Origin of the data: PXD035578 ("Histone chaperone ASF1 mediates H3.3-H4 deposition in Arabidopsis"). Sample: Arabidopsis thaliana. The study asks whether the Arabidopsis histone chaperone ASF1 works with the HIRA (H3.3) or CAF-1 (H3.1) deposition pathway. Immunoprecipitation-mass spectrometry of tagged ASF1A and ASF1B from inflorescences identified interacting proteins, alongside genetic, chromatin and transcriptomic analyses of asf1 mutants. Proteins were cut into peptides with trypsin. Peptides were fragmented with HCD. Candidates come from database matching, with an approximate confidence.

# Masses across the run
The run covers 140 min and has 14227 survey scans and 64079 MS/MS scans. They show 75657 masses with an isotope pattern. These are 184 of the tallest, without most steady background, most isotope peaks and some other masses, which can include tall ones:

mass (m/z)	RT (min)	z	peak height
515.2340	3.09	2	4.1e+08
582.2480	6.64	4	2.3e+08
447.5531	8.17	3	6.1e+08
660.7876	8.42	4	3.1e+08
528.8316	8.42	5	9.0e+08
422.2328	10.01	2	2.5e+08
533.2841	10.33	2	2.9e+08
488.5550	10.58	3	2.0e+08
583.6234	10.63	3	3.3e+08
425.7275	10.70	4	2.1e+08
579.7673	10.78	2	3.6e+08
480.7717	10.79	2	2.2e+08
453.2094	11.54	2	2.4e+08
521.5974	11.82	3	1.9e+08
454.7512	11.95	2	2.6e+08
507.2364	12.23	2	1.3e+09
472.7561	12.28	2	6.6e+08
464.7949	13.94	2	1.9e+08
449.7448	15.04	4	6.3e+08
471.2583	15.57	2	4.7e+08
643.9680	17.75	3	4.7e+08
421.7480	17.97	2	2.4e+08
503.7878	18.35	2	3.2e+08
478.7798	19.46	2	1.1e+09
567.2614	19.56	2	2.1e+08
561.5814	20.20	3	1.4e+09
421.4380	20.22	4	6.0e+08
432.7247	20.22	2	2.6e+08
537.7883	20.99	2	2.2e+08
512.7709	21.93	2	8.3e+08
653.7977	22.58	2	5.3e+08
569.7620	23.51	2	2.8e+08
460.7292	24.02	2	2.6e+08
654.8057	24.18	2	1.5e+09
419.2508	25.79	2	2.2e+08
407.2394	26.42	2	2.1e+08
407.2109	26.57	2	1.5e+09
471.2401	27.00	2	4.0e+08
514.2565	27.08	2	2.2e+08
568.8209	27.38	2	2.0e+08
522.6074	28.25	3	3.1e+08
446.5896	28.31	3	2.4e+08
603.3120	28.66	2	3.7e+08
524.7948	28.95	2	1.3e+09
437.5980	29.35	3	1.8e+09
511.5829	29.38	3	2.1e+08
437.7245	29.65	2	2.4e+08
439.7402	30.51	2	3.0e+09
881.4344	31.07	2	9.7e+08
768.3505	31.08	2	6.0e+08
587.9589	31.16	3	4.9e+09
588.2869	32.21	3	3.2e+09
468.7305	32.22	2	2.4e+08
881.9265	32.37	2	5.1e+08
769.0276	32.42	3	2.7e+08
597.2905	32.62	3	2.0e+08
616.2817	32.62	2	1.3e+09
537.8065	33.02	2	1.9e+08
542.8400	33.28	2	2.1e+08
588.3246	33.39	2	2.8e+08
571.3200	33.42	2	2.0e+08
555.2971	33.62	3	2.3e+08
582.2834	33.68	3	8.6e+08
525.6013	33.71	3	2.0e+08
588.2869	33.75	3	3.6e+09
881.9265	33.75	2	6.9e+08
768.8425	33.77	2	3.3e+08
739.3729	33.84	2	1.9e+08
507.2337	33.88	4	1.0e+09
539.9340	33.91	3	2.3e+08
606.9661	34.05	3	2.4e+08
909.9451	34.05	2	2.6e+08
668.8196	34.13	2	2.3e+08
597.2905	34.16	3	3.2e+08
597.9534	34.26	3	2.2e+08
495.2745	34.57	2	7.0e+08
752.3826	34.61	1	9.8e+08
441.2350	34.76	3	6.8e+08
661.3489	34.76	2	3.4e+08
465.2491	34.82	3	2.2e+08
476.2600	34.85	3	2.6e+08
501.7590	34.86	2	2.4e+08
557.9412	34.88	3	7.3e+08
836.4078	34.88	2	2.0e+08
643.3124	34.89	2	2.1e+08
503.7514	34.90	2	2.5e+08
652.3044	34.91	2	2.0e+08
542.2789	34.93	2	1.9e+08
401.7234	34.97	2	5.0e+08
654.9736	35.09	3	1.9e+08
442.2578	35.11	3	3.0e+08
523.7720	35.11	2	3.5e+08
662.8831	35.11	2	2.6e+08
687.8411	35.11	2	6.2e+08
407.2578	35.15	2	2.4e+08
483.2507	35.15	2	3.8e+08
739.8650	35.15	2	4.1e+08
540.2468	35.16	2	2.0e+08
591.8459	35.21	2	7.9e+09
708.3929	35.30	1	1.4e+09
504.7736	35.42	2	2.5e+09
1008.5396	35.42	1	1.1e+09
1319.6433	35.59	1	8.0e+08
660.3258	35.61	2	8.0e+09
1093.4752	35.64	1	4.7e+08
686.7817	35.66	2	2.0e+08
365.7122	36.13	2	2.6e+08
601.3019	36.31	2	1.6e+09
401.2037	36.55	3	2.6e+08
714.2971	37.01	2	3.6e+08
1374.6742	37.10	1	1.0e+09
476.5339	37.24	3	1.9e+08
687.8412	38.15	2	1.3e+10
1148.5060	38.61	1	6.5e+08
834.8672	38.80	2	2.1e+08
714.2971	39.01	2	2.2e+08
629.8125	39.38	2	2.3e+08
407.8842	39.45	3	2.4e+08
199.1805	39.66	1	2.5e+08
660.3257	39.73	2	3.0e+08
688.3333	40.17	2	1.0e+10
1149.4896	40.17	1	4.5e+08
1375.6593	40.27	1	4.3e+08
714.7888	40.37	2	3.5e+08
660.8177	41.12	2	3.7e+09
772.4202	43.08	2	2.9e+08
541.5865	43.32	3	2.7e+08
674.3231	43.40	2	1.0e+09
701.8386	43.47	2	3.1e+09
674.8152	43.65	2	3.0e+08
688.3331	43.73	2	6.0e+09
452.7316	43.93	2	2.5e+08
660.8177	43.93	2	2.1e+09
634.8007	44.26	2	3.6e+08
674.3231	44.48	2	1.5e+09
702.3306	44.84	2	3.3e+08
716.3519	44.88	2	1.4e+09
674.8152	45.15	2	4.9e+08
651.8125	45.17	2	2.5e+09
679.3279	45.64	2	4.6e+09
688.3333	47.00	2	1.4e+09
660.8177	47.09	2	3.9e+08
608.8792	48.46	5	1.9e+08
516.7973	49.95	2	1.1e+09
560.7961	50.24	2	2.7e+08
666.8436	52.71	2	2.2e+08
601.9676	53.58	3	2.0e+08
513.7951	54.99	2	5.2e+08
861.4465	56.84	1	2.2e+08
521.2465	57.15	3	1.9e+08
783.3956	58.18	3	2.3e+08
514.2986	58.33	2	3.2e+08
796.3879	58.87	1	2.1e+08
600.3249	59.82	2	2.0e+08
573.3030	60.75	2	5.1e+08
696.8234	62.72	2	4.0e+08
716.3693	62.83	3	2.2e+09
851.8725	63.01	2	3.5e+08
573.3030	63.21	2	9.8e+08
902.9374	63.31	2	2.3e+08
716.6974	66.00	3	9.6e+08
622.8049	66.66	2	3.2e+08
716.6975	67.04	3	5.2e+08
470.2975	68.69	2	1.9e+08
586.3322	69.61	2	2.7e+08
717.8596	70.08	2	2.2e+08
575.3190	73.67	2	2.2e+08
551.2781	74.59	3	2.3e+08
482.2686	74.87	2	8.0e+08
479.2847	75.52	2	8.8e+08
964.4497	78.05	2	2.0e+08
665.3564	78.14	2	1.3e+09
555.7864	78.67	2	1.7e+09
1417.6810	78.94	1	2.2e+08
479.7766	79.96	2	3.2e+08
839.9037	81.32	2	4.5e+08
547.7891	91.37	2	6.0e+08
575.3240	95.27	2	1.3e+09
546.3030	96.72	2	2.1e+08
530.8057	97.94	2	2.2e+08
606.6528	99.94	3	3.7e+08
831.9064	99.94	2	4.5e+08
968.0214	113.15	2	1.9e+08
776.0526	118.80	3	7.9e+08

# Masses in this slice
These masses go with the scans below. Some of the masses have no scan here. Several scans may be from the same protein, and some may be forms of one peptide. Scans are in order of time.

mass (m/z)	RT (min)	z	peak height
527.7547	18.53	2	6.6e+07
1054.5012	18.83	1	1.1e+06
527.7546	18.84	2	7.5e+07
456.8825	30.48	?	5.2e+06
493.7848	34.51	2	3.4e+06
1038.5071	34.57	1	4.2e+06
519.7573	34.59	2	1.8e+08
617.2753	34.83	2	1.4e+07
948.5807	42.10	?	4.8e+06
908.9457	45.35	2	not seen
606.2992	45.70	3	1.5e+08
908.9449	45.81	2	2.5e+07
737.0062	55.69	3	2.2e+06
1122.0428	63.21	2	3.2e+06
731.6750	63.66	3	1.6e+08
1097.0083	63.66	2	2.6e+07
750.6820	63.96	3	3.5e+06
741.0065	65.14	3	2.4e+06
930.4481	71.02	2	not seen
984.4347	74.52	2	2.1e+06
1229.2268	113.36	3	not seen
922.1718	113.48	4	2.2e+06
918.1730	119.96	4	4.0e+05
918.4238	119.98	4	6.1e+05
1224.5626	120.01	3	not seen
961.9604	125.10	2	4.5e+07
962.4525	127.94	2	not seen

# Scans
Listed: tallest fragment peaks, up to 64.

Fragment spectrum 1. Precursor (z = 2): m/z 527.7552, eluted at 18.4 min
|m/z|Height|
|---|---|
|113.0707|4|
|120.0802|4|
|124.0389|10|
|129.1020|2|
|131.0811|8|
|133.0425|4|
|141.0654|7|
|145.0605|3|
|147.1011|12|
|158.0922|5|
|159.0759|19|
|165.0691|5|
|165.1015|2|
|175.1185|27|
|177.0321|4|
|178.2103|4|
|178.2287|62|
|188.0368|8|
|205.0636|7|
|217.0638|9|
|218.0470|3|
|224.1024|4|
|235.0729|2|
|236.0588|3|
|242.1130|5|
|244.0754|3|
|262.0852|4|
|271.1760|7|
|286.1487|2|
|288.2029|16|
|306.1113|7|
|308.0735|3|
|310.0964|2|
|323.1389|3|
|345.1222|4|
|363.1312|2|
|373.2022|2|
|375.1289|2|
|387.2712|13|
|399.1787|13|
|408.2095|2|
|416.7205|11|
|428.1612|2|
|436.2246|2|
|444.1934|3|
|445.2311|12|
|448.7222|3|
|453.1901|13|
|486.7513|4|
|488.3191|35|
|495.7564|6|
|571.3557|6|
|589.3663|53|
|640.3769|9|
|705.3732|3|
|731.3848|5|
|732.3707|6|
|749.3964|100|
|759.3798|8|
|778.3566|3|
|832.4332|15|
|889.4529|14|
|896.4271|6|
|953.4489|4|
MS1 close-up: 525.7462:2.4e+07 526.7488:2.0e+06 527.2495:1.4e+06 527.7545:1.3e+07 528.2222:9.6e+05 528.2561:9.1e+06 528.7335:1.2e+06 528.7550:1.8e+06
Assigned peaks:
- 175.1185: y1 +R
- 288.2029: y2 +L
- 387.2712: y3 +V
- 488.3191: y4 +T
- 589.3663: y5 +T
- 749.3964: y6 +C[Carbamidomethyl]
- 896.4271: y7 +M[Oxidation]
- 448.7222: y7^2
- 953.4489: y8 +G
- 159.0759: b2 +TG
- 306.1113: b3 +M[Oxidation]
- 158.0922: y1-NH3
- 271.1760: y2-NH3
- 571.3557: y5-H2O
- 731.3848: y6-H2O
- 732.3707: y6-NH3
- 832.4332: y7-CH4SO
- 416.7205: y7-CH4SO^2
- 889.4529: y8-CH4SO
- 141.0654: b2-H2O
- 242.1130: b3-CH4SO
- 131.0811: a2
- 495.7564: parent-CH4SO^2
- 205.0636: internal GM[Oxidation]
- 244.0754: internal C[Carbamidomethyl]T-H2O
- 262.0852: internal C[Carbamidomethyl]T
- 308.0735: internal M[Oxidation]C[Carbamidomethyl]
- 345.1222: internal C[Carbamidomethyl]TT-H2O
- 363.1312: internal C[Carbamidomethyl]TT
- 133.0425: imm C(cam)
Suggested sequence: TGM[Oxidation]C[Carbamidomethyl]TTVLR (confidence 0.99)
Source protein: Protein HIRA (HIRA, Q9LXN4)

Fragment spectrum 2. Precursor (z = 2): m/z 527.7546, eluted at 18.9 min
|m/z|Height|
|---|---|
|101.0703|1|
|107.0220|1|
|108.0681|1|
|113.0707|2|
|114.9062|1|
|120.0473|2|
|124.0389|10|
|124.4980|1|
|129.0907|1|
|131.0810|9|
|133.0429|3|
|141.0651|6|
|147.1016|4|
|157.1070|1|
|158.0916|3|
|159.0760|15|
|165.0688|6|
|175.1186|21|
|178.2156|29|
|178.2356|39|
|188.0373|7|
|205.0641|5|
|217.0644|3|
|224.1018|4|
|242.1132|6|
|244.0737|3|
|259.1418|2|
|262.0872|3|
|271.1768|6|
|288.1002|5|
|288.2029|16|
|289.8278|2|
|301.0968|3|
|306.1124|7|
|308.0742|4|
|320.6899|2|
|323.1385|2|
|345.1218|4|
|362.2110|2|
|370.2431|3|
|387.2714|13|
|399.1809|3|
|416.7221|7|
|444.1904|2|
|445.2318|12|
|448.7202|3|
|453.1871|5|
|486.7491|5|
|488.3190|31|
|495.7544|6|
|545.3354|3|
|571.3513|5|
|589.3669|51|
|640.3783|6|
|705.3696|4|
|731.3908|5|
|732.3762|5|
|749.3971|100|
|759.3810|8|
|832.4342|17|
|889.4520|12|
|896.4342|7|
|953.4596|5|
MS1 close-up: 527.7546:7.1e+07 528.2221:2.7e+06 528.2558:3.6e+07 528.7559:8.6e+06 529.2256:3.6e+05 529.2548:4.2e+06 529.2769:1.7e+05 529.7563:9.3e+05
The same precursor as scan 1 and at about the same time. The peaks in common include scan 1's y2, y3, y4, y5, y6, y7, y7^2 and y8.
Assigned peaks:
- 175.1186: y1 +R
- 288.2029: y2 +L
- 387.2714: y3 +V
- 488.3190: y4 +T
- 589.3669: y5 +T
- 749.3971: y6 +C[Carbamidomethyl]
- 896.4342: y7 +M[Oxidation]
- 448.7202: y7^2
- 953.4596: y8 +G
- 159.0760: b2 +TG
- 306.1124: b3 +M[Oxidation]
- 157.1070: y1-H2O
- 158.0916: y1-NH3
- 271.1768: y2-NH3
- 370.2431: y3-NH3
- 571.3513: y5-H2O
- 731.3908: y6-H2O
- 732.3762: y6-NH3
- 832.4342: y7-CH4SO
- 416.7221: y7-CH4SO^2
- 889.4520: y8-CH4SO
- 141.0651: b2-H2O
- 242.1132: b3-CH4SO
- 288.1002: b3-H2O
- 131.0810: a2
- 495.7544: parent-CH4SO^2
- 205.0641: internal GM[Oxidation]
- 244.0737: internal C[Carbamidomethyl]T-H2O
- 262.0872: internal C[Carbamidomethyl]T
- 308.0742: internal M[Oxidation]C[Carbamidomethyl]
- 133.0429: imm C(cam)
Suggested sequence: TGM[Oxidation]C[Carbamidomethyl]TTVLR (confidence 0.99)
Source protein: Protein HIRA (HIRA, Q9LXN4)

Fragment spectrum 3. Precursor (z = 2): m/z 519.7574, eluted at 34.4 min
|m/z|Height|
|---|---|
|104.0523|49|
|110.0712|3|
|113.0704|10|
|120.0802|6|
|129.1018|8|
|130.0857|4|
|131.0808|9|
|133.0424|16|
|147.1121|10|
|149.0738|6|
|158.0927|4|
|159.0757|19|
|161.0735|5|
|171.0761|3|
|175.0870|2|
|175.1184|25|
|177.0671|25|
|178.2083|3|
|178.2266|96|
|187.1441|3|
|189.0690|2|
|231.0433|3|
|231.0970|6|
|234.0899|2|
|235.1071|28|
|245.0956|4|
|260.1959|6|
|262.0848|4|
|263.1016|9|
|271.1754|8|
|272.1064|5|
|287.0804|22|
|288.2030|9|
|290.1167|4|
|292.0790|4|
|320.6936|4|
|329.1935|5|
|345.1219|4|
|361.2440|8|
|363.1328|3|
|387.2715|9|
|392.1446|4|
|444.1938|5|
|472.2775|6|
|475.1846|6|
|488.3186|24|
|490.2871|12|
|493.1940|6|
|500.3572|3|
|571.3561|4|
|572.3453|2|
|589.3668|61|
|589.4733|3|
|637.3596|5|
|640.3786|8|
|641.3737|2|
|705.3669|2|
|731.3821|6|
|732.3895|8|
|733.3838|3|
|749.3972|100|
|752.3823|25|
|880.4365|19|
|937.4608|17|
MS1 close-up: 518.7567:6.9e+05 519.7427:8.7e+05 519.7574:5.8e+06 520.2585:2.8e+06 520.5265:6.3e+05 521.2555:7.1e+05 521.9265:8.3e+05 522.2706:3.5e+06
Relative to scan 2, this peptide measures about 15.99 Da lighter. The peaks in common include that scan's b2, y1, y2, y3, y4, y5 and y6. Shifted by that mass: that scan's b3 to 290.1167, y7 to 880.4365, y8 to 937.4608.
Assigned peaks:
- 175.1184: y1 +R
- 288.2030: y2 +L
- 387.2715: y3 +V
- 488.3186: y4 +T
- 589.3668: y5 +T
- 749.3972: y6 +C[Carbamidomethyl]
- 880.4365: y7 +M
- 937.4608: y8 +G
- 159.0757: b2 +TG
- 290.1167: b3 +M
- 158.0927: y1-NH3
- 271.1754: y2-NH3
- 571.3561: y5-H2O
- 572.3453: y5-NH3
- 731.3821: y6-H2O
- 272.1064: b3-H2O
- 131.0808: a2
- 161.0735: internal GM-CO
- 189.0690: internal GM
- 234.0899: internal C[Carbamidomethyl]T-CO
- 262.0848: internal C[Carbamidomethyl]T
- 292.0790: internal MC[Carbamidomethyl]
- 345.1219: internal C[Carbamidomethyl]TT-H2O
- 363.1328: internal C[Carbamidomethyl]TT
- 104.0523: imm M
- 133.0424: imm C(cam)
Suggested sequence: TGMC[Carbamidomethyl]TTVLR (confidence 0.99)
Source protein: Protein HIRA (HIRA, Q9LXN4)

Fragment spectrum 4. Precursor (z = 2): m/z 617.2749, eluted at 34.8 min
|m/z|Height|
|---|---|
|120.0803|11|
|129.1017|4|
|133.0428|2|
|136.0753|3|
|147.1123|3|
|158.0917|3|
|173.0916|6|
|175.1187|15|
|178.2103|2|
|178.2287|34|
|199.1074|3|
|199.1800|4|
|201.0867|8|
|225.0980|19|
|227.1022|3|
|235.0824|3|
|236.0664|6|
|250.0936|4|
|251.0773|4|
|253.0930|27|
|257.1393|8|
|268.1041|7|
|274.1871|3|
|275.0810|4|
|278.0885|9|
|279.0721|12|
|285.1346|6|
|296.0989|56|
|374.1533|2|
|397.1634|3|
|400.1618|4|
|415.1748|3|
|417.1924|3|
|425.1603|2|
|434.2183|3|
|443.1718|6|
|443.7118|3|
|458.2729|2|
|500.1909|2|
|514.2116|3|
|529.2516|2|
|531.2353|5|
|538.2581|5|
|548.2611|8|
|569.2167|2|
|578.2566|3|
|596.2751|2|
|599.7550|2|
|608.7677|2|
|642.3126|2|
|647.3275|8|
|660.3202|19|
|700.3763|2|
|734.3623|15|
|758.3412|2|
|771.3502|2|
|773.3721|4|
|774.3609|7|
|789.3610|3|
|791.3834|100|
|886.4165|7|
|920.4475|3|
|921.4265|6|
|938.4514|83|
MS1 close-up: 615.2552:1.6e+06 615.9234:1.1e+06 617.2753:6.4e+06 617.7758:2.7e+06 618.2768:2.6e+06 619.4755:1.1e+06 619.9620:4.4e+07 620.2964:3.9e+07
Assigned peaks:
- 175.1187: y1 +R
- 274.1871: y2 +V
- 434.2183: y3 +C[Carbamidomethyl]
- 548.2611: y4 +N
- 647.3275: y5 +V
- 734.3623: y6 +S
- 791.3834: y7 +G
- 938.4514: y8 +F
- 538.2581: y9^2 +H
- 296.0989: b2 +[Carbamyl]-DH
- 443.1718: b3 +F
- 500.1909: b4 +G
- 158.0917: y1-NH3
- 417.1924: y3-NH3
- 531.2353: y4-NH3
- 773.3721: y7-H2O
- 774.3609: y7-NH3
- 920.4475: y8-H2O
- 921.4265: y8-NH3
- 529.2516: y9-H2O^2
- 278.0885: b2-H2O
- 425.1603: b3-H2O
- 268.1041: a2
- 415.1748: a3
- 608.7677: parent-NH3^2
- 257.1393: internal HF-CO
- 275.0810: internal NC[Carbamidomethyl]
- 285.1346: internal HF
- 120.0803: imm F
- 133.0428: imm C(cam)
Suggested sequence: [Carbamyl]-DHFGSVNC[Carbamidomethyl]VR (confidence 0.85); or another sequence or form (confidence 0.15)
Source protein: Protein HIRA (HIRA, Q9LXN4)

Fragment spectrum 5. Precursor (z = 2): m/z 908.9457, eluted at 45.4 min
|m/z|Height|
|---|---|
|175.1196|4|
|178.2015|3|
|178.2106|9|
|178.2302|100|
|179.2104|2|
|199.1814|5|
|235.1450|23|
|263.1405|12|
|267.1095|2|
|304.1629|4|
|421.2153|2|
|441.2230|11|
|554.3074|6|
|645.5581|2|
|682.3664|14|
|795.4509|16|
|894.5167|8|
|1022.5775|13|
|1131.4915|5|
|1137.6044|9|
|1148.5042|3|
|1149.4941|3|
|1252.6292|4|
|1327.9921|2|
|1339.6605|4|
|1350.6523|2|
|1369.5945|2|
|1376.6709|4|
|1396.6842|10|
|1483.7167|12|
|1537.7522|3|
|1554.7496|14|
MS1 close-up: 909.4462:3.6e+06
Assigned peaks:
- 175.1196: y1 +R
- 304.1629: y2 +E
- 441.2230: y3 +H
- 554.3074: y4 +I
- 682.3664: y5 +Q
- 795.4509: y6 +I
- 894.5167: y7 +V
- 1022.5775: y8 +Q
- 1137.6044: y9 +D
- 1252.6292: y10 +D
- 1339.6605: y11 +S
- 1396.6842: y12 +G
- 1483.7167: y13 +S
- 1554.7496: y14 +A
- 263.1405: b2 +YV
- 421.2153: b4 +AS
- 1376.6709: b13
- 235.1450: a2
- 267.1095: internal HE
Suggested sequence: YVASGSDDQVIQIHER (confidence 0.99)
Source protein: Protein HIRA (HIRA, Q9LXN4)

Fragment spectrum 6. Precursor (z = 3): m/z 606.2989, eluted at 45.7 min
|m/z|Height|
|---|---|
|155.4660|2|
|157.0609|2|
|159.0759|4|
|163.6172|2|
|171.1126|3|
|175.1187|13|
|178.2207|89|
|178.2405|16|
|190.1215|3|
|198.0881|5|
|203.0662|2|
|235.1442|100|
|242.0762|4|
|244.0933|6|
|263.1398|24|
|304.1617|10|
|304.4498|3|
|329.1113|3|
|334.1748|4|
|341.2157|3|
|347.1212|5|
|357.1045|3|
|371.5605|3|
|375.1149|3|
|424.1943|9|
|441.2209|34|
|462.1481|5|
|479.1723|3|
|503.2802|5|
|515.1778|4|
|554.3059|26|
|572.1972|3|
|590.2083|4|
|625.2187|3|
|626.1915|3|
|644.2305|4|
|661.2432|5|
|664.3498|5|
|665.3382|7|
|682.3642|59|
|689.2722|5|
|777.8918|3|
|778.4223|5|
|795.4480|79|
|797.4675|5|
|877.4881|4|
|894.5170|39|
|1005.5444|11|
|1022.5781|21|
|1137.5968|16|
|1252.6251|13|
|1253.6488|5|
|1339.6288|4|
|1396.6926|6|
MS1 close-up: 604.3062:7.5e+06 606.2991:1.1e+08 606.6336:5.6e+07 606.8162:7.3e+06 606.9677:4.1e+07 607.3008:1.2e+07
The same neutral mass as scan 5, in a different charge state and at about the same time. The peaks in common include that scan's y4, y5, y6, y7, y8, y9, y10 and y12.
Assigned peaks:
- 175.1187: y1 +R
- 304.1617: y2 +E
- 441.2209: y3 +H
- 554.3059: y4 +I
- 682.3642: y5 +Q
- 795.4480: y6 +I
- 894.5170: y7 +V
- 1022.5781: y8 +Q
- 1137.5968: y9 +D
- 1252.6251: y10 +D
- 1396.6926: y12 +GS
- 263.1398: b2 +YV
- 334.1748: b3 +A
- 424.1943: y3-NH3
- 664.3498: y5-H2O
- 665.3382: y5-NH3
- 778.4223: y6-NH3
- 877.4881: y7-NH3
- 1005.5444: y8-NH3
- 503.2802: y8-NH3^2
- 235.1442: a2
- 159.0759: internal AS
- 171.1126: internal VA
- 203.0662: internal SD
- 244.0933: internal DQ
- 347.1212: internal SGSD
- 375.1149: internal GSDD
Suggested sequence: YVASGSDDQVIQIHER (confidence 0.99)
Source protein: Protein HIRA (HIRA, Q9LXN4)

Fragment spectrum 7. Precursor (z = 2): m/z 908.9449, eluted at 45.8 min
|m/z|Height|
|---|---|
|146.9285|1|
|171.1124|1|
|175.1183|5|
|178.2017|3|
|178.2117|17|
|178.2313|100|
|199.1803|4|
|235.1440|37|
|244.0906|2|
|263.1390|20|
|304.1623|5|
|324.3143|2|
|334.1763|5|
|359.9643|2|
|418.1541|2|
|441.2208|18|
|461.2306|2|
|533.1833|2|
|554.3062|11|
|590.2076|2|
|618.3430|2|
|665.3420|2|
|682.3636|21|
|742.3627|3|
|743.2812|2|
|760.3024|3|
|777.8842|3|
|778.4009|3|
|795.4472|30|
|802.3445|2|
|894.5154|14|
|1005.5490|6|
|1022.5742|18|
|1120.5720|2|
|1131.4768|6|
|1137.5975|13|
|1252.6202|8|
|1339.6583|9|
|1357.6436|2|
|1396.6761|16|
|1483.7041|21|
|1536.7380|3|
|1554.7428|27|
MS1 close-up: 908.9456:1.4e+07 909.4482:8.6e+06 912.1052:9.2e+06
Same neutral mass as scan 6, in a different charge state and at about the same time. Recurring here: that scan's y4, y5, y6, y7, y8, y9, y10 and y12.
Assigned peaks:
- 175.1183: y1 +R
- 304.1623: y2 +E
- 441.2208: y3 +H
- 554.3062: y4 +I
- 682.3636: y5 +Q
- 795.4472: y6 +I
- 894.5154: y7 +V
- 1022.5742: y8 +Q
- 1137.5975: y9 +D
- 1252.6202: y10 +D
- 1339.6583: y11 +S
- 1396.6761: y12 +G
- 1483.7041: y13 +S
- 742.3627: y13^2
- 1554.7428: y14 +A
- 777.8842: y14^2
- 263.1390: b2 +YV
- 334.1763: b3 +A
- 665.3420: y5-NH3
- 1005.5490: y8-NH3
- 1120.5720: y9-NH3
- 1536.7380: y14-H2O
- 235.1440: a2
- 171.1124: internal VA
- 244.0906: internal DQ
Suggested sequence: YVASGSDDQVIQIHER (confidence 0.99)
Source protein: Protein HIRA (HIRA, Q9LXN4)

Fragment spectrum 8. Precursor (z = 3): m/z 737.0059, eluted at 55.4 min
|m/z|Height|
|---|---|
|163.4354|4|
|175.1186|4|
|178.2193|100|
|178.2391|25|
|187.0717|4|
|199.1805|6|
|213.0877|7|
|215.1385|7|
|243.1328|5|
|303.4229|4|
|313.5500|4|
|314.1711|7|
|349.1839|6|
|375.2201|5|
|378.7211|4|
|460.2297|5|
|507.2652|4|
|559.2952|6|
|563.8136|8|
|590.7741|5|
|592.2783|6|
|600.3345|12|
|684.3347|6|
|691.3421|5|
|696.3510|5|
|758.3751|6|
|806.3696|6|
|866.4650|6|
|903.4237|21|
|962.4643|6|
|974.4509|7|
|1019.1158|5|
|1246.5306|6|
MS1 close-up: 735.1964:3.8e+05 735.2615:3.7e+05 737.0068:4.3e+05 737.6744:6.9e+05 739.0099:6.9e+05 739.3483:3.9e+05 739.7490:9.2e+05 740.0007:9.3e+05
Assigned peaks:
- 349.1839: y2 +W[Oxidation]K
- 592.2783: y4 +EN
- 691.3421: y5 +V
- 806.3696: y6 +D
- 903.4237: y7 +P
- 974.4509: y8 +A
- 758.3751: b8
- 962.4643: b10 +FG
Suggested sequence: KPGSGTTEFGSGEAPDVENW[Oxidation]K (confidence 0.40); or another sequence or form (confidence 0.60)
Source protein: Protein HIRA (HIRA, Q9LXN4), if the peptide is right

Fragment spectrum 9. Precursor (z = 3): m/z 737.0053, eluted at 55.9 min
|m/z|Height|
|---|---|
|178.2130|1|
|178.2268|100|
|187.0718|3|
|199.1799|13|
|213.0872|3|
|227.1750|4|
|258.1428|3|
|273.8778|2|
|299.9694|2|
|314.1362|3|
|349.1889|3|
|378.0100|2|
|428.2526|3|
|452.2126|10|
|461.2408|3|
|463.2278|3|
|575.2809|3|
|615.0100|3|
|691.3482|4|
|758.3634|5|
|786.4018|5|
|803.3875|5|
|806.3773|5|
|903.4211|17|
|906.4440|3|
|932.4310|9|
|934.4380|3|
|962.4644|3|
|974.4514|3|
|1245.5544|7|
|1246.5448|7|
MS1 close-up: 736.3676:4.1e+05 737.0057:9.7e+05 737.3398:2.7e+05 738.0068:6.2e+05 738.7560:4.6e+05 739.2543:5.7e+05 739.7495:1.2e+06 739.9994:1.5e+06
Assigned peaks:
- 349.1889: y2 +W[Oxidation]K
- 463.2278: y3 +N
- 691.3482: y5 +VE
- 806.3773: y6 +D
- 903.4211: y7 +P
- 452.2126: y7^2
- 974.4514: y8 +A
- 758.3634: b8
- 962.4644: b10 +FG
Suggested sequence: KPGSGTTEFGSGEAPDVENW[Oxidation]K (confidence 0.40); or another sequence or form (confidence 0.60)
Source protein: Protein HIRA (HIRA, Q9LXN4), if the peptide is right

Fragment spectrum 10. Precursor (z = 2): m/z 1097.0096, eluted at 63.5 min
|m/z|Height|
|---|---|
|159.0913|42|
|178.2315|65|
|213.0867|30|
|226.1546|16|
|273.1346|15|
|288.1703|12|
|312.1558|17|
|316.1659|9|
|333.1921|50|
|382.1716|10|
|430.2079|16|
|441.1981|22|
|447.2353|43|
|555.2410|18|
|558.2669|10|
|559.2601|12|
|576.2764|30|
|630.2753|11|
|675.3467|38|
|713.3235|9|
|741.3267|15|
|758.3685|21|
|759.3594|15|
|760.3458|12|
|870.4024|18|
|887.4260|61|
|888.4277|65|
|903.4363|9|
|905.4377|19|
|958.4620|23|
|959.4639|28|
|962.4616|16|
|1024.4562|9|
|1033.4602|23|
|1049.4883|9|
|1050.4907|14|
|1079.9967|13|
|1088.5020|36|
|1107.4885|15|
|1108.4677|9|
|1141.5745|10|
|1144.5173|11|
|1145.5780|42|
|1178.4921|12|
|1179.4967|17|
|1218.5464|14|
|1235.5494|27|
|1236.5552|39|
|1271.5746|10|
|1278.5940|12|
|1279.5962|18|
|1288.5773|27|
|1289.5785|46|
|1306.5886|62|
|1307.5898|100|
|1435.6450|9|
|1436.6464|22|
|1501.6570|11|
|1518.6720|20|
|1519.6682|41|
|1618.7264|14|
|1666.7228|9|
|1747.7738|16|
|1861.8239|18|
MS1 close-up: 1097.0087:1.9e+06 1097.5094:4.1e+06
Assigned peaks:
- 333.1921: y2 +WK
- 447.2353: y3 +N
- 576.2764: y4 +E
- 675.3467: y5 +V
- 887.4260: y7 +PD
- 958.4620: y8 +A
- 1144.5173: y10 +GE
- 1288.5773: y12 +GS
- 1435.6450: y13 +F
- 226.1546: b2 +KP
- 758.3685: b8
- 905.4377: b9 +F
- 962.4616: b10 +G
- 1049.4883: b11 +S
- 1235.5494: b13 +GE
- 1306.5886: b14 +A
- 1518.6720: b16 +PD
- 316.1659: y2-NH3
- 430.2079: y3-NH3
- 558.2669: y4-H2O
- 870.4024: y7-NH3
- 1024.4562: y20-NH3^2
- 1501.6570: b16-NH3
- 1278.5940: a14
- 1088.5020: parent-NH3^2
- 213.0867: internal PD
- 312.1558: internal PDV
- 441.1981: internal PDVE
- 555.2410: internal PDVEN
- 159.0913: imm W
- 888.4277: y7 M+1
- 1236.5552: b13 M+1
- 1279.5962: a14 M+1
Suggested sequence: KPGSGTTEFGSGEAPDVENWK (confidence 0.99)
Source protein: Protein HIRA (HIRA, Q9LXN4)

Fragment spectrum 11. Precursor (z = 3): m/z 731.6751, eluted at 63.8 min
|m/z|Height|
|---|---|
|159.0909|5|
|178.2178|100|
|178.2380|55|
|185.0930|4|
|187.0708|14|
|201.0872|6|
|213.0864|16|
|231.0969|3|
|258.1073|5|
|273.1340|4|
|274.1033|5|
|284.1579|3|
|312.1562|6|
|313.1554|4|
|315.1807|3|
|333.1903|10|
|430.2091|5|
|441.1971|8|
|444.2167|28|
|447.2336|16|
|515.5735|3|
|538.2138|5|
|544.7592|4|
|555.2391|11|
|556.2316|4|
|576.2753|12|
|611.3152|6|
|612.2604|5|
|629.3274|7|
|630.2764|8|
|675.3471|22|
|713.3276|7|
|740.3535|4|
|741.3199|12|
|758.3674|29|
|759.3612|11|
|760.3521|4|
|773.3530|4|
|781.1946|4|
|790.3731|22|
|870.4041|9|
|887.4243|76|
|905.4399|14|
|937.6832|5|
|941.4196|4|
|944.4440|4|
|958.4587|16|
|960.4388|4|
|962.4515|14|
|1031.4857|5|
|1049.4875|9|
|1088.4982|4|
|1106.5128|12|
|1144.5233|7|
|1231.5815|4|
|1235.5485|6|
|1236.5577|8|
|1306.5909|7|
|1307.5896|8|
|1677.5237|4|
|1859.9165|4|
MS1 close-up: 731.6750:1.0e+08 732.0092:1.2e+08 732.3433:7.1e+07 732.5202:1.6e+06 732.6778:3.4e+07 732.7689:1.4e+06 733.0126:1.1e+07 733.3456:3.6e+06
The same neutral mass as scan 10, in a different charge state and at about the same time. Shared peaks include scan 10's b14, y2, y3, y4, y5, y7, y8 and y10.
Assigned peaks:
- 333.1903: y2 +WK
- 447.2336: y3 +N
- 576.2753: y4 +E
- 675.3471: y5 +V
- 790.3731: y6 +D
- 887.4243: y7 +P
- 444.2167: y7^2
- 958.4587: y8 +A
- 1144.5233: y10 +GE
- 629.3274: b7
- 758.3674: b8 +E
- 905.4399: b9 +F
- 962.4515: b10 +G
- 1049.4875: b11 +S
- 1106.5128: b12 +G
- 1235.5485: b13 +E
- 1306.5909: b14 +A
- 315.1807: y2-H2O
- 430.2091: y3-NH3
- 773.3530: y6-NH3
- 870.4041: y7-NH3
- 941.4196: y8-NH3
- 611.3152: b7-H2O
- 740.3535: b8-H2O
- 944.4440: b10-H2O
- 1031.4857: b11-H2O
- 1088.4982: b12-H2O
- 544.7592: b12-H2O^2
- 185.0930: internal PD-CO
- 187.0708: internal GE
- 201.0872: internal EA
- 213.0864: internal PD
- 231.0969: internal TE
- 258.1073: internal GEA
- 274.1033: internal SGE
- 312.1562: internal PDV
- 441.1971: internal PDVE
- 555.2391: internal PDVEN
- 741.3199: internal PDVENW
- 159.0909: imm W
- 1236.5577: b13 M+1
- 1307.5896: b14 M+1
Suggested sequence: KPGSGTTEFGSGEAPDVENWK (confidence 0.99)
Source protein: Protein HIRA (HIRA, Q9LXN4)

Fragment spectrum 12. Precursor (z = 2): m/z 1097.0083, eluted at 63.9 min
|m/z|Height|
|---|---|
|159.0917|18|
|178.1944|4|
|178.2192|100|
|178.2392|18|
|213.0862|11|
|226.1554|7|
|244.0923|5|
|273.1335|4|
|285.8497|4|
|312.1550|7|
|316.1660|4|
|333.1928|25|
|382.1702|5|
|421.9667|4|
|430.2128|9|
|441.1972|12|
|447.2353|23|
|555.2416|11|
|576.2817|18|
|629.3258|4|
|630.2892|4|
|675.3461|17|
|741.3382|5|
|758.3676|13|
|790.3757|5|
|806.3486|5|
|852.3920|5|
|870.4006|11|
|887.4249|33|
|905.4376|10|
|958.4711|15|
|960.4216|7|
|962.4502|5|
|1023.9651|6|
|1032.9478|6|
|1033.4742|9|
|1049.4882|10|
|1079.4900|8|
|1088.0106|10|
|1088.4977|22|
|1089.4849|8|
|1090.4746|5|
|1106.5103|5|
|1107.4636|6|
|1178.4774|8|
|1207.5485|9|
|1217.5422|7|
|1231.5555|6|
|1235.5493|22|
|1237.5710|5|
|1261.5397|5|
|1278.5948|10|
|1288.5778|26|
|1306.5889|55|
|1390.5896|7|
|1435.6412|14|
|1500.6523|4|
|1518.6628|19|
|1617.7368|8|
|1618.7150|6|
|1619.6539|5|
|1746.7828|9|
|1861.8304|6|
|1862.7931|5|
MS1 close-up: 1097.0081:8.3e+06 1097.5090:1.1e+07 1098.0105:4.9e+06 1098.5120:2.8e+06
The same neutral mass as scan 11, at another charge and at about the same time. Recurring here: scan 11's b14, y2, y3, y4, y5, y6, y7 and y8.
Assigned peaks:
- 333.1928: y2 +WK
- 447.2353: y3 +N
- 576.2817: y4 +E
- 675.3461: y5 +V
- 790.3757: y6 +D
- 887.4249: y7 +P
- 958.4711: y8 +A
- 1231.5555: y11 +SGE
- 1288.5778: y12 +G
- 1435.6412: y13 +F
- 1032.9478: y20^2
- 226.1554: b2 +KP
- 629.3258: b7
- 758.3676: b8 +E
- 905.4376: b9 +F
- 962.4502: b10 +G
- 1049.4882: b11 +S
- 1106.5103: b12 +G
- 1235.5493: b13 +E
- 1306.5889: b14 +A
- 1518.6628: b16 +PD
- 1617.7368: b17 +V
- 1746.7828: b18 +E
- 1023.9651: b20^2 +NW
- 316.1660: y2-NH3
- 430.2128: y3-NH3
- 870.4006: y7-NH3
- 741.3382: b8-NH3
- 1089.4849: b12-NH3
- 1217.5422: b13-H2O
- 1500.6523: b16-H2O
- 1278.5948: a14
- 1088.0106: parent-H2O^2
- 1088.4977: parent-NH3^2
- 213.0862: internal PD
- 244.0923: internal EN
- 312.1550: internal PDV
- 441.1972: internal PDVE
- 555.2416: internal PDVEN
- 159.0917: imm W
Suggested sequence: KPGSGTTEFGSGEAPDVENWK (confidence 0.99)
Source protein: Protein HIRA (HIRA, Q9LXN4)

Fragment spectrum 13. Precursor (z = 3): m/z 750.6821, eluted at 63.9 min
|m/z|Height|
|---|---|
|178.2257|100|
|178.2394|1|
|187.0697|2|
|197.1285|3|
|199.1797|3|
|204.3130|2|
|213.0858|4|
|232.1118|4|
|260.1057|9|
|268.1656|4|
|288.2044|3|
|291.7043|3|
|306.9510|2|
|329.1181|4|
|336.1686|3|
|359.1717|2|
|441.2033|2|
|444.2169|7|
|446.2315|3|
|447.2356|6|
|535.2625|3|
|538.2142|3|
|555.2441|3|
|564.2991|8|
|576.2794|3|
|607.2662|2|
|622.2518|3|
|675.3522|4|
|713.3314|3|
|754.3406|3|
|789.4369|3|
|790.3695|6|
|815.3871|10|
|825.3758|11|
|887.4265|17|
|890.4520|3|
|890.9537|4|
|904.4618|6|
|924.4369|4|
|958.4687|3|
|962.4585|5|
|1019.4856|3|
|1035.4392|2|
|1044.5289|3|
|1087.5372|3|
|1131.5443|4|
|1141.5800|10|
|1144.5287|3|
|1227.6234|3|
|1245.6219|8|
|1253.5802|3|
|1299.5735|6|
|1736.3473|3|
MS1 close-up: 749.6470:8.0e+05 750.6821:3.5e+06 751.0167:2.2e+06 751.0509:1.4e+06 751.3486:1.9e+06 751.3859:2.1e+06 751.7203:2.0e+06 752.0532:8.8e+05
Relative to scan 10, this peptide measures about 57.02 Da heavier. Shared peaks include scan 10's y3, y4, y5, y7, y8 and y10. Shifted by that mass: that scan's b8 to 815.3871, b9 to 962.4585, b10 to 1019.4856.
Assigned peaks:
- 447.2356: y3 +NWK
- 576.2794: y4 +E
- 675.3522: y5 +V
- 790.3695: y6 +D
- 887.4265: y7 +P
- 444.2169: y7^2
- 958.4687: y8 +A
- 1144.5287: y10 +GE
- 815.3871: b8
- 962.4585: b9 +F
- 1019.4856: b10 +G
- 555.2441: internal PDVEN
Suggested sequence: [Carbamidomethyl]-KPGSGTTEFGSGEAPDVENWK (confidence 0.50); or K[Carbamidomethyl]PGSGTTEFGSGEAPDVENWK (confidence 0.10); or another sequence or form (confidence 0.40)
Source protein: Protein HIRA (HIRA, Q9LXN4), if the peptide is right

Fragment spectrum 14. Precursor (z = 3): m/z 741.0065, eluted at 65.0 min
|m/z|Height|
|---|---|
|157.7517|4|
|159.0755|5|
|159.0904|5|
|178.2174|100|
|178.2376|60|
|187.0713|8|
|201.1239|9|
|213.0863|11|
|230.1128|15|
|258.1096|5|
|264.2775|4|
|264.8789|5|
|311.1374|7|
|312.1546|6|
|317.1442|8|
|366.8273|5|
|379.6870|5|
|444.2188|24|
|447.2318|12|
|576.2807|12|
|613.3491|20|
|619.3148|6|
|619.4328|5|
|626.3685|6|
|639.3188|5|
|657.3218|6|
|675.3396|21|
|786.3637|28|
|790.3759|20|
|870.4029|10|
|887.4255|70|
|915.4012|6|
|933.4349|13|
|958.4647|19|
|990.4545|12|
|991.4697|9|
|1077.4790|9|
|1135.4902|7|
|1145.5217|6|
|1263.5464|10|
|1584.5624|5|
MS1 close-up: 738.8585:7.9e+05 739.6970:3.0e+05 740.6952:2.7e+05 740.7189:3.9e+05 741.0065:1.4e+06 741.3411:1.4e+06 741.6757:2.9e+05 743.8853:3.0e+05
Assigned peaks:
- 447.2318: y3 +NWK
- 576.2807: y4 +E
- 675.3396: y5 +V
- 790.3759: y6 +D
- 887.4255: y7 +P
- 444.2188: y7^2
- 958.4647: y8 +A
- 657.3218: b7
- 786.3637: b8 +E
- 933.4349: b9 +F
- 990.4545: b10 +G
- 1077.4790: b11 +S
- 1263.5464: b13 +GE
- 870.4029: y7-NH3
- 639.3188: b7-H2O
- 159.0755: internal GT
- 187.0713: internal GE
- 213.0863: internal PD
- 258.1096: internal GEA
- 312.1546: internal PDV
- 159.0904: imm W
Suggested sequence: KPGS[Formyl]GTTEFGSGEAPDVENWK (confidence 0.45); or KPGSGTT[Formyl]EFGSGEAPDVENWK (confidence 0.15); or KPGSGT[Formyl]TEFGSGEAPDVENWK (confidence 0.15); or [Formyl]-KPGSGTTEFGSGEAPDVENWK (confidence 0.15); or another sequence or form (confidence 0.10)
Source protein: Protein HIRA (HIRA, Q9LXN4)

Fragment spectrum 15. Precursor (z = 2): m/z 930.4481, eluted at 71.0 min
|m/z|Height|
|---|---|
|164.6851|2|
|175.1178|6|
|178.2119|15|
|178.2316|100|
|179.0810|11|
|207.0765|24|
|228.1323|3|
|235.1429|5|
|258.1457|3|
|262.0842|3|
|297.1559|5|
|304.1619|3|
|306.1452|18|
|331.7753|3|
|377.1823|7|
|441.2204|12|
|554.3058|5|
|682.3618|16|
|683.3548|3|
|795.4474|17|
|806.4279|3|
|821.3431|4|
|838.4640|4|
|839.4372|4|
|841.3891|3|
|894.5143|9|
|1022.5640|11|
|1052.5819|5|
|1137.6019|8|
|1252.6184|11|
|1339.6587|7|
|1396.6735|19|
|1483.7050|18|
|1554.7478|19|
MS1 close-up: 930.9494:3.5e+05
Compared with scan 5, this peptide measures about 43.00 Da heavier. The peaks in common include that scan's y7, y8, y9, y10, y11, y12, y13 and y14. Shifted by that mass: scan 5's b2 to 306.1452.
Assigned peaks:
- 175.1178: y1 +R
- 304.1619: y2 +E
- 441.2204: y3 +H
- 554.3058: y4 +I
- 682.3618: y5 +Q
- 795.4474: y6 +I
- 894.5143: y7 +V
- 1022.5640: y8 +Q
- 1137.6019: y9 +D
- 1252.6184: y10 +D
- 1339.6587: y11 +S
- 1396.6735: y12 +G
- 1483.7050: y13 +S
- 1554.7478: y14 +A
- 207.0765: b1 +[Carbamyl]-Y
- 306.1452: b2 +V
- 377.1823: b3 +A
- 179.0810: a1
- 228.1323: internal QV
- 258.1457: internal VAS
Suggested sequence: [Carbamyl]-YVASGSDDQVIQIHER (confidence 0.85); or another sequence or form (confidence 0.15)
Source protein: Protein HIRA (HIRA, Q9LXN4)

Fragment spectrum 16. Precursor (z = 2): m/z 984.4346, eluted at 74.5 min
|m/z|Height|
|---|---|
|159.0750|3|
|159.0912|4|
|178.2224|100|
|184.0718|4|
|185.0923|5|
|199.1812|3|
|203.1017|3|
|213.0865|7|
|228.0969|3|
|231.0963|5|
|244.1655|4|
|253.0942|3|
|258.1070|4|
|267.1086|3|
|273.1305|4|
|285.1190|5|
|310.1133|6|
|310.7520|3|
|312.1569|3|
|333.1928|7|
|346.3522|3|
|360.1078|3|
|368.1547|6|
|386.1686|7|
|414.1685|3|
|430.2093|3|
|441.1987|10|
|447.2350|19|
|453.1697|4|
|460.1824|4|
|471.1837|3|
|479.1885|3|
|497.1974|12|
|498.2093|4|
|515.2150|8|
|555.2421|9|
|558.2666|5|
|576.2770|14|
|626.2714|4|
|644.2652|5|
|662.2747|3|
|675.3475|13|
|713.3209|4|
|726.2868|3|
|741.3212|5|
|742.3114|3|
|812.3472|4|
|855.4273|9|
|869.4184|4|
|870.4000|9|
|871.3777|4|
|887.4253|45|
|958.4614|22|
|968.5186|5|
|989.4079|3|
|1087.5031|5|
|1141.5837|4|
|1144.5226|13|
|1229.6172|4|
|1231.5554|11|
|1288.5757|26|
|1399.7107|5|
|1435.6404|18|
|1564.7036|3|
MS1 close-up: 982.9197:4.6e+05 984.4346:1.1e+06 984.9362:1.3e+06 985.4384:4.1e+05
Compared with scan 12, the neutral mass is about 225.15 Da lighter. Shared peaks include that scan's y3, y4, y5, y7, y8, y11, y12 and y13.
Assigned peaks:
- 333.1928: y2 +WK
- 447.2350: y3 +N
- 576.2770: y4 +E
- 675.3475: y5 +V
- 887.4253: y7 +PD
- 958.4614: y8 +A
- 1087.5031: y9 +E
- 1144.5226: y10 +G
- 1231.5554: y11 +S
- 1288.5757: y12 +G
- 1435.6404: y13 +F
- 1564.7036: y14 +E
- 430.2093: y3-NH3
- 558.2666: y4-H2O
- 869.4184: y7-H2O
- 870.4000: y7-NH3
- 184.0718: b3-H2O
- 285.1190: b4-H2O
- 386.1686: b5-H2O
- 515.2150: b6-H2O
- 662.2747: b7-H2O
- 159.0750: internal GT
- 185.0923: internal PD-CO
- 203.1017: internal TT
- 213.0865: internal PD
- 231.0963: internal TE
- 258.1070: internal GEA
- 312.1569: internal PDV
- 441.1987: internal PDVE
- 555.2421: internal PDVEN
- 741.3212: internal PDVENW
- 159.0912: imm W
Suggested sequence: GSGTTEFGSGEAPDVENWK (confidence 0.99)
Source protein: Protein HIRA (HIRA, Q9LXN4)

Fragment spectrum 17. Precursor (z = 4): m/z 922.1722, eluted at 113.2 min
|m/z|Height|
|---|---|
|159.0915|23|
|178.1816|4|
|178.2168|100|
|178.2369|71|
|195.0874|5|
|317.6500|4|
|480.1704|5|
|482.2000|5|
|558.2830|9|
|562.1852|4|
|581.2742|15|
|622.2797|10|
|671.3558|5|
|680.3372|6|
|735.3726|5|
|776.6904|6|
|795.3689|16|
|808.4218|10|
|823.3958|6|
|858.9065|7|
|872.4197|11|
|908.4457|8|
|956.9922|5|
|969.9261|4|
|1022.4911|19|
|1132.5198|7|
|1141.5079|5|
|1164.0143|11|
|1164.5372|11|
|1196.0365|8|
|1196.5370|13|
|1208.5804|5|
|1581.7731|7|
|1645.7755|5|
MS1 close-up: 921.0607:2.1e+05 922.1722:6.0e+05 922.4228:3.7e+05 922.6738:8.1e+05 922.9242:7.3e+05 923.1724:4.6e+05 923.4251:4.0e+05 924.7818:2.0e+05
Assigned peaks:
- 622.2797: y4
- 735.3726: y5 +I
- 872.4197: y6 +H
- 1645.7755: y14
- 823.3958: y14^2
- 858.9065: y15^2 +A
- 1196.0365: y21^2
- 1164.5372: y31^3
- 195.0874: b2 +GH
- 482.2000: b5 +TAD
- 581.2742: b6 +V
- 680.3372: b7 +V
- 795.3689: b8 +D
- 908.4457: b9 +L
- 1022.4911: b10 +N
- 1208.5804: b11 +W
- 558.2830: y4-CH4SO
- 808.4218: y6-CH4SO
- 1581.7731: y14-CH4SO
- 562.1852: internal PDDSM[Oxidation]
- 159.0915: imm W
- 1196.5370: y21^2 M+1
Suggested sequence: GHTADVVDLNWSPDDSM[Oxidation]LASGSLDNTVHIWNM[Oxidation]R (confidence 0.90)
Source protein: Protein HIRA (HIRA, Q9LXN4)

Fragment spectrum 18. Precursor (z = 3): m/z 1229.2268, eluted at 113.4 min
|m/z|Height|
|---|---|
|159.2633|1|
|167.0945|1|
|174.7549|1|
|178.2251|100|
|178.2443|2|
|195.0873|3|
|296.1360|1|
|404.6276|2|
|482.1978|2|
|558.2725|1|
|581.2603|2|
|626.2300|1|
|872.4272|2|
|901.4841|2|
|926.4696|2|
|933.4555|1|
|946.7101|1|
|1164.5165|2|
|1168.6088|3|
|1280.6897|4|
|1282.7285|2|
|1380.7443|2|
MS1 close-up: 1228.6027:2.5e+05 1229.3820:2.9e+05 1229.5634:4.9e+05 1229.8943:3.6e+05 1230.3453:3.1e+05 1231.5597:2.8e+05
The same neutral mass as scan 17, at another charge and at about the same time. Recurring here: that scan's b2, b5, b6 and y6.
Assigned peaks:
- 872.4272: y6
- 195.0873: b2 +GH
- 296.1360: b3 +T
- 482.1978: b5 +AD
- 581.2603: b6 +V
- 167.0945: a2
Suggested sequence: GHTADVVDLNWSPDDSM[Oxidation]LASGSLDNTVHIWNM[Oxidation]R (confidence 0.60); or another sequence or form (confidence 0.40)
Source protein: Protein HIRA (HIRA, Q9LXN4), if the peptide is right

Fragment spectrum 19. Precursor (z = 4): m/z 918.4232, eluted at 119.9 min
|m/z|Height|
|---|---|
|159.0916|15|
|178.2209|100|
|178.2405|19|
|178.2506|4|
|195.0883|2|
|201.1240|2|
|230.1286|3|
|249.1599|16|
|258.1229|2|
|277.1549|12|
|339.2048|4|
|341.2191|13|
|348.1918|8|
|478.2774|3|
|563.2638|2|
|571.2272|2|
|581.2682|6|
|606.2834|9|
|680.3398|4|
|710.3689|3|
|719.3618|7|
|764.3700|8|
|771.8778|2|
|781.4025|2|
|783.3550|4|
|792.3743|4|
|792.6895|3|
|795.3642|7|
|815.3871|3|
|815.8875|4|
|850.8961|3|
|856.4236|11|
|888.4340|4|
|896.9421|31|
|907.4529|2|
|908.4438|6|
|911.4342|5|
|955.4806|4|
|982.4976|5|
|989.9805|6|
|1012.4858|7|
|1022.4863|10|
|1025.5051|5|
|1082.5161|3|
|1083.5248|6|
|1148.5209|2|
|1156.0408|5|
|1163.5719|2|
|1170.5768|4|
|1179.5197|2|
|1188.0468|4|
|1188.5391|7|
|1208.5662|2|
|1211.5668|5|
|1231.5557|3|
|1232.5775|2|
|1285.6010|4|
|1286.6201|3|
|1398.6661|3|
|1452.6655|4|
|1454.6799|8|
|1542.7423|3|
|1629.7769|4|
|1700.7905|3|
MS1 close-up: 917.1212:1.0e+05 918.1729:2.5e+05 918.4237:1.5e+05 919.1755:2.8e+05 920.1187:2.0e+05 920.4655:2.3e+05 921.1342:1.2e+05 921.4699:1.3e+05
Assigned peaks:
- 606.2834: y4
- 719.3618: y5 +I
- 856.4236: y6 +H
- 955.4806: y7 +V
- 1170.5768: y9 +NT
- 1285.6010: y10 +D
- 1542.7423: y13 +GSL
- 771.8778: y13^2
- 1629.7769: y14 +S
- 815.3871: y14^2
- 1700.7905: y15 +A
- 850.8961: y15^2
- 907.4529: y16^2 +L
- 1188.0468: y21^2
- 792.3743: y21^3
- 1231.5557: y22^2 +S
- 195.0883: b2 +GH
- 581.2682: b6
- 680.3398: b7 +V
- 795.3642: b8 +D
- 908.4438: b9 +L
- 1022.4863: b10 +N
- 1208.5662: b11 +W
- 1156.0408: y21-CH4SO^2
- 1179.5197: y21-NH3^2
- 563.2638: b6-H2O
- 159.0916: imm W
- 815.8875: y14^2 M+1
- 1188.5391: y21^2 M+1
Suggested sequence: GHTADVVDLNWSPDDSM[Oxidation]LASGSLDNTVHIWNMR selected as M+1 (confidence 0.98)
Source protein: Protein HIRA (HIRA, Q9LXN4)

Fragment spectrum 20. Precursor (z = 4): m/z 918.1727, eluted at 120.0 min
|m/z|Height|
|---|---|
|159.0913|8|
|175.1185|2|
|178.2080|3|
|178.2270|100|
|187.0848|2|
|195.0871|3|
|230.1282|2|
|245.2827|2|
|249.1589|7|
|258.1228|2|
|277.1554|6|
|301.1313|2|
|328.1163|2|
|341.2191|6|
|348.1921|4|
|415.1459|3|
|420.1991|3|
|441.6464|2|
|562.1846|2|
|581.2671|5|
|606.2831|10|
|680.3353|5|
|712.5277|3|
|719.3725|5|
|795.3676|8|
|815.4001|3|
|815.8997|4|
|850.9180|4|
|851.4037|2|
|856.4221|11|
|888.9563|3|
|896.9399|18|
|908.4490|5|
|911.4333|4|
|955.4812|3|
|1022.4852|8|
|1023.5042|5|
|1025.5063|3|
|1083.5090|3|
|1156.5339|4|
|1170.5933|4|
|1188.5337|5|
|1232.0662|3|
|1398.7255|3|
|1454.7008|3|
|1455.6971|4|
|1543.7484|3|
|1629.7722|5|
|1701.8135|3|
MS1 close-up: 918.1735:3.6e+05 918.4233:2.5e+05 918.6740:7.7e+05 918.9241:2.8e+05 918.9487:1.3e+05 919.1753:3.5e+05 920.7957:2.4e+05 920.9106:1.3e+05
Relative to scan 17, this peptide measures about 16.00 Da lighter. Shared peaks include scan 17's b2, b6, b7, b8, b9 and b10. Shifted by that mass, divided by the ion's charge: scan 17's y4 to 606.2831, y5 to 719.3725, y6 to 856.4221, y14 to 1629.7722, y14^2 to 815.4001.
Assigned peaks:
- 175.1185: y1 +R
- 420.1991: y3 +NM
- 606.2831: y4 +W
- 719.3725: y5 +I
- 856.4221: y6 +H
- 955.4812: y7 +V
- 1170.5933: y9 +NT
- 1629.7722: y14
- 815.4001: y14^2
- 850.9180: y15^2 +A
- 195.0871: b2 +GH
- 581.2671: b6
- 680.3353: b7 +V
- 795.3676: b8 +D
- 908.4490: b9 +L
- 1022.4852: b10 +N
- 328.1163: internal PDD
- 415.1459: internal SPDD
- 562.1846: internal PDDSM[Oxidation]
- 159.0913: imm W
- 815.8997: y14^2 M+1
Suggested sequence: GHTADVVDLNWSPDDSM[Oxidation]LASGSLDNTVHIWNMR (confidence 0.90)
Source protein: Protein HIRA (HIRA, Q9LXN4)

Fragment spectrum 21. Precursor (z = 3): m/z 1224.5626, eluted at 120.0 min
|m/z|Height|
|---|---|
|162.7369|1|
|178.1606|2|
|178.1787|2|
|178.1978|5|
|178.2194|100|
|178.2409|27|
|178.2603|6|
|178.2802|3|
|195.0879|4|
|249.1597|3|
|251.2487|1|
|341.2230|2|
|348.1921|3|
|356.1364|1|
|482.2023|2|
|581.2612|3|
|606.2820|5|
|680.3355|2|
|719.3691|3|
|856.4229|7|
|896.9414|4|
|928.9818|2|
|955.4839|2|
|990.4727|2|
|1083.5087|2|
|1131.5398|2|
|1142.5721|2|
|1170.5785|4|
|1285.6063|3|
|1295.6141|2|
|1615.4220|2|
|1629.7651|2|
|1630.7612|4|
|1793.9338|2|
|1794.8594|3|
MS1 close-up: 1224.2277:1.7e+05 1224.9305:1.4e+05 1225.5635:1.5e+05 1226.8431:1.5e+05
Assigned peaks:
- 606.2820: y4
- 719.3691: y5 +I
- 856.4229: y6 +H
- 955.4839: y7 +V
- 1170.5785: y9 +NT
- 1285.6063: y10 +D
- 1629.7651: y14
- 195.0879: b2 +GH
- 482.2023: b5 +TAD
- 581.2612: b6 +V
- 680.3355: b7 +V
- 1295.6141: b12
- 1630.7612: y14 M+1
Suggested sequence: GHTADVVDLNWSPDDSM[Oxidation]LASGSLDNTVHIWNMR selected as M+2 (confidence 0.85); or another sequence or form (confidence 0.15)
Source protein: Protein HIRA (HIRA, Q9LXN4)

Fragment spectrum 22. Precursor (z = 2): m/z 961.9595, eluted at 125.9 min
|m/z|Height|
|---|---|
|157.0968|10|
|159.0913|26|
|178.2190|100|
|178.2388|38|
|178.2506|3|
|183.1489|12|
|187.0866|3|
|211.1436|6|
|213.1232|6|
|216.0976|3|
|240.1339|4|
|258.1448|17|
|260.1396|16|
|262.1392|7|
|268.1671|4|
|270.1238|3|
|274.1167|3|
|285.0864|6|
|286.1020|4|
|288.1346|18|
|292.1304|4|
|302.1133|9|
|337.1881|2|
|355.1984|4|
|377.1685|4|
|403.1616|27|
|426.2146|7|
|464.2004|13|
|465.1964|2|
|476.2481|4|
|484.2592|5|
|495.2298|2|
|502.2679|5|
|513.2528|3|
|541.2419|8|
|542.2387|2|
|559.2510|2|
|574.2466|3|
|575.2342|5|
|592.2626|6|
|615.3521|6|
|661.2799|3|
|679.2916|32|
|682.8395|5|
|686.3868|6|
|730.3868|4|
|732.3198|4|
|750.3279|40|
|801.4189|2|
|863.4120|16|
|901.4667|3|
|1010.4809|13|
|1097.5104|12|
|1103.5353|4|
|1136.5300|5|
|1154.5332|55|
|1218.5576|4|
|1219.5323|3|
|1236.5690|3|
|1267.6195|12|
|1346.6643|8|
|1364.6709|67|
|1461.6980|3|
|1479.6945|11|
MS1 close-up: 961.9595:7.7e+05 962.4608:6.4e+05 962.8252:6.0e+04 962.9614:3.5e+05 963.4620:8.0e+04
Assigned peaks:
- 262.1392: y2 +DK
- 377.1685: y3 +D
- 464.2004: y4 +S
- 592.2626: y5 +Q
- 679.2916: y6 +S
- 750.3279: y7 +A
- 863.4120: y8 +I
- 1010.4809: y9 +F
- 1097.5104: y10 +S
- 1154.5332: y11 +G
- 1267.6195: y12 +I
- 1364.6709: y13 +P
- 682.8395: y13^2
- 1479.6945: y14 +D
- 157.0968: b2 +GV
- 258.1448: b3 +T
- 559.2510: b5 +WD
- 574.2466: y5-H2O
- 575.2342: y5-NH3
- 661.2799: y6-H2O
- 732.3198: y7-H2O
- 1136.5300: y11-H2O
- 1346.6643: y13-H2O
- 1461.6980: y14-H2O
- 240.1339: b3-H2O
- 426.2146: b4-H2O
- 541.2419: b5-H2O
- 183.1489: internal PI-CO
- 211.1436: internal PI
- 216.0976: internal SQ
- 260.1396: internal TW-CO
- 268.1671: internal PIG
- 270.1238: internal TW-H2O
- 274.1167: internal WD-CO
- 288.1346: internal TW
- 292.1304: internal GSF
- 302.1133: internal WD
- 355.1984: internal PIGS
- 403.1616: internal TWD
- 502.2679: internal PIGSF
- 615.3521: internal PIGSFI
- 159.0913: imm W
Suggested sequence: GVTWDPIGSFIASQSDDK (confidence 0.99)
Source protein: Protein HIRA (HIRA, Q9LXN4)

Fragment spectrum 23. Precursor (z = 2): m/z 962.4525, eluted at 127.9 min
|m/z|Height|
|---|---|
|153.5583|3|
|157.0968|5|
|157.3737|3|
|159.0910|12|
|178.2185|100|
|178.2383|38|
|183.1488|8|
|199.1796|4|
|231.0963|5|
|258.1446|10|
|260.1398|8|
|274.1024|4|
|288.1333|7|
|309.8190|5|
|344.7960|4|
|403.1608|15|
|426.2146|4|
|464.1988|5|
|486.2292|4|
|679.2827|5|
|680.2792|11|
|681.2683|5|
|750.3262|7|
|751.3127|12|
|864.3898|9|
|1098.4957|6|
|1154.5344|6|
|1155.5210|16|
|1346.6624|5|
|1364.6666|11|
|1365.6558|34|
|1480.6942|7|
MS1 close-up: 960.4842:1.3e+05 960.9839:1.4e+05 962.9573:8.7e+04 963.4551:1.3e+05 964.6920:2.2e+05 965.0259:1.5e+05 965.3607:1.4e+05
Compared with scan 22, the neutral mass is about 0.99 Da heavier. Recurring here: that scan's b2, b3 and y4. Shifted by that mass: that scan's y6 to 680.2792, y7 to 751.3127, y8 to 864.3898, y10 to 1098.4957, y11 to 1155.5210.
Assigned peaks:
- 464.1988: y4
- 680.2792: y6 +SQ[Deamidated]
- 751.3127: y7 +A
- 864.3898: y8 +I
- 1098.4957: y10 +SF
- 1155.5210: y11 +G
- 1365.6558: y13 +PI
- 1480.6942: y14 +D
- 157.0968: b2 +GV
- 258.1446: b3 +T
- 426.2146: b4-H2O
- 403.1608: internal TWD
- 159.0910: imm W
Suggested sequence: GVTWDPIGSFIASQ[Deamidated]SDDK (confidence 0.95)
Source protein: Protein HIRA (HIRA, Q9LXN4)

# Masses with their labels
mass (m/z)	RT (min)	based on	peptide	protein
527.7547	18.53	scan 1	TGM[Oxidation]C[Carbamidomethyl]TTVLR	HIRA
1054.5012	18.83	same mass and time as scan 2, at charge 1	TGM[Oxidation]C[Carbamidomethyl]TTVLR	HIRA
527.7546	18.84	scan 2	TGM[Oxidation]C[Carbamidomethyl]TTVLR	HIRA
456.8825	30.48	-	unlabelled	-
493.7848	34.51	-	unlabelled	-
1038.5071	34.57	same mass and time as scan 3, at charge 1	TGMC[Carbamidomethyl]TTVLR	HIRA
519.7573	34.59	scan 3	TGMC[Carbamidomethyl]TTVLR	HIRA
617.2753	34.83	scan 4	[Carbamyl]-DHFGSVNC[Carbamidomethyl]VR	HIRA
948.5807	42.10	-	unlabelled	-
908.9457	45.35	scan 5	YVASGSDDQVIQIHER	HIRA
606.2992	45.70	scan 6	YVASGSDDQVIQIHER	HIRA
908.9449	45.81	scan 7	YVASGSDDQVIQIHER	HIRA
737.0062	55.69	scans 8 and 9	KPGSGTTEFGSGEAPDVENW[Oxidation]K (only a guess)	HIRA, if the peptide is right
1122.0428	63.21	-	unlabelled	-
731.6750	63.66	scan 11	KPGSGTTEFGSGEAPDVENWK	HIRA
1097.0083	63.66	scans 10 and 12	KPGSGTTEFGSGEAPDVENWK	HIRA
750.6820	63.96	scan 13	[Carbamidomethyl]-KPGSGTTEFGSGEAPDVENWK (uncertain)	HIRA, if the peptide is right
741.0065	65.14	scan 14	KPGS[Formyl]GTTEFGSGEAPDVENWK (site uncertain)	HIRA
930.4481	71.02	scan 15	[Carbamyl]-YVASGSDDQVIQIHER	HIRA
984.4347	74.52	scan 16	GSGTTEFGSGEAPDVENWK	HIRA
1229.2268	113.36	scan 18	GHTADVVDLNWSPDDSM[Oxidation]LASGSLDNTVHIWNM[Oxidation]R (uncertain)	HIRA, if the peptide is right
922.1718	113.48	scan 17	GHTADVVDLNWSPDDSM[Oxidation]LASGSLDNTVHIWNM[Oxidation]R	HIRA
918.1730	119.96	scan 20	GHTADVVDLNWSPDDSM[Oxidation]LASGSLDNTVHIWNMR	HIRA
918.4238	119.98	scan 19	GHTADVVDLNWSPDDSM[Oxidation]LASGSLDNTVHIWNMR selected as M+1	HIRA
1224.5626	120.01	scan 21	GHTADVVDLNWSPDDSM[Oxidation]LASGSLDNTVHIWNMR selected as M+2	HIRA
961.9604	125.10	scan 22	GVTWDPIGSFIASQSDDK	HIRA
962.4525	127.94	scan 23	GVTWDPIGSFIASQ[Deamidated]SDDK	HIRA

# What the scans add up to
- Scans 1, 2, 3, 4, 5, 6, 7, 10, 11, 12, 14, 15, 16, 17, 19, 20, 21, 22 and 23: 7 peptides of Protein HIRA (HIRA, Q9LXN4). These scans cover residues 64-73, 80-116, 123-164 and 172-189 of its 1024 residues. Scans 8, 9, 13 and 18 may belong here too.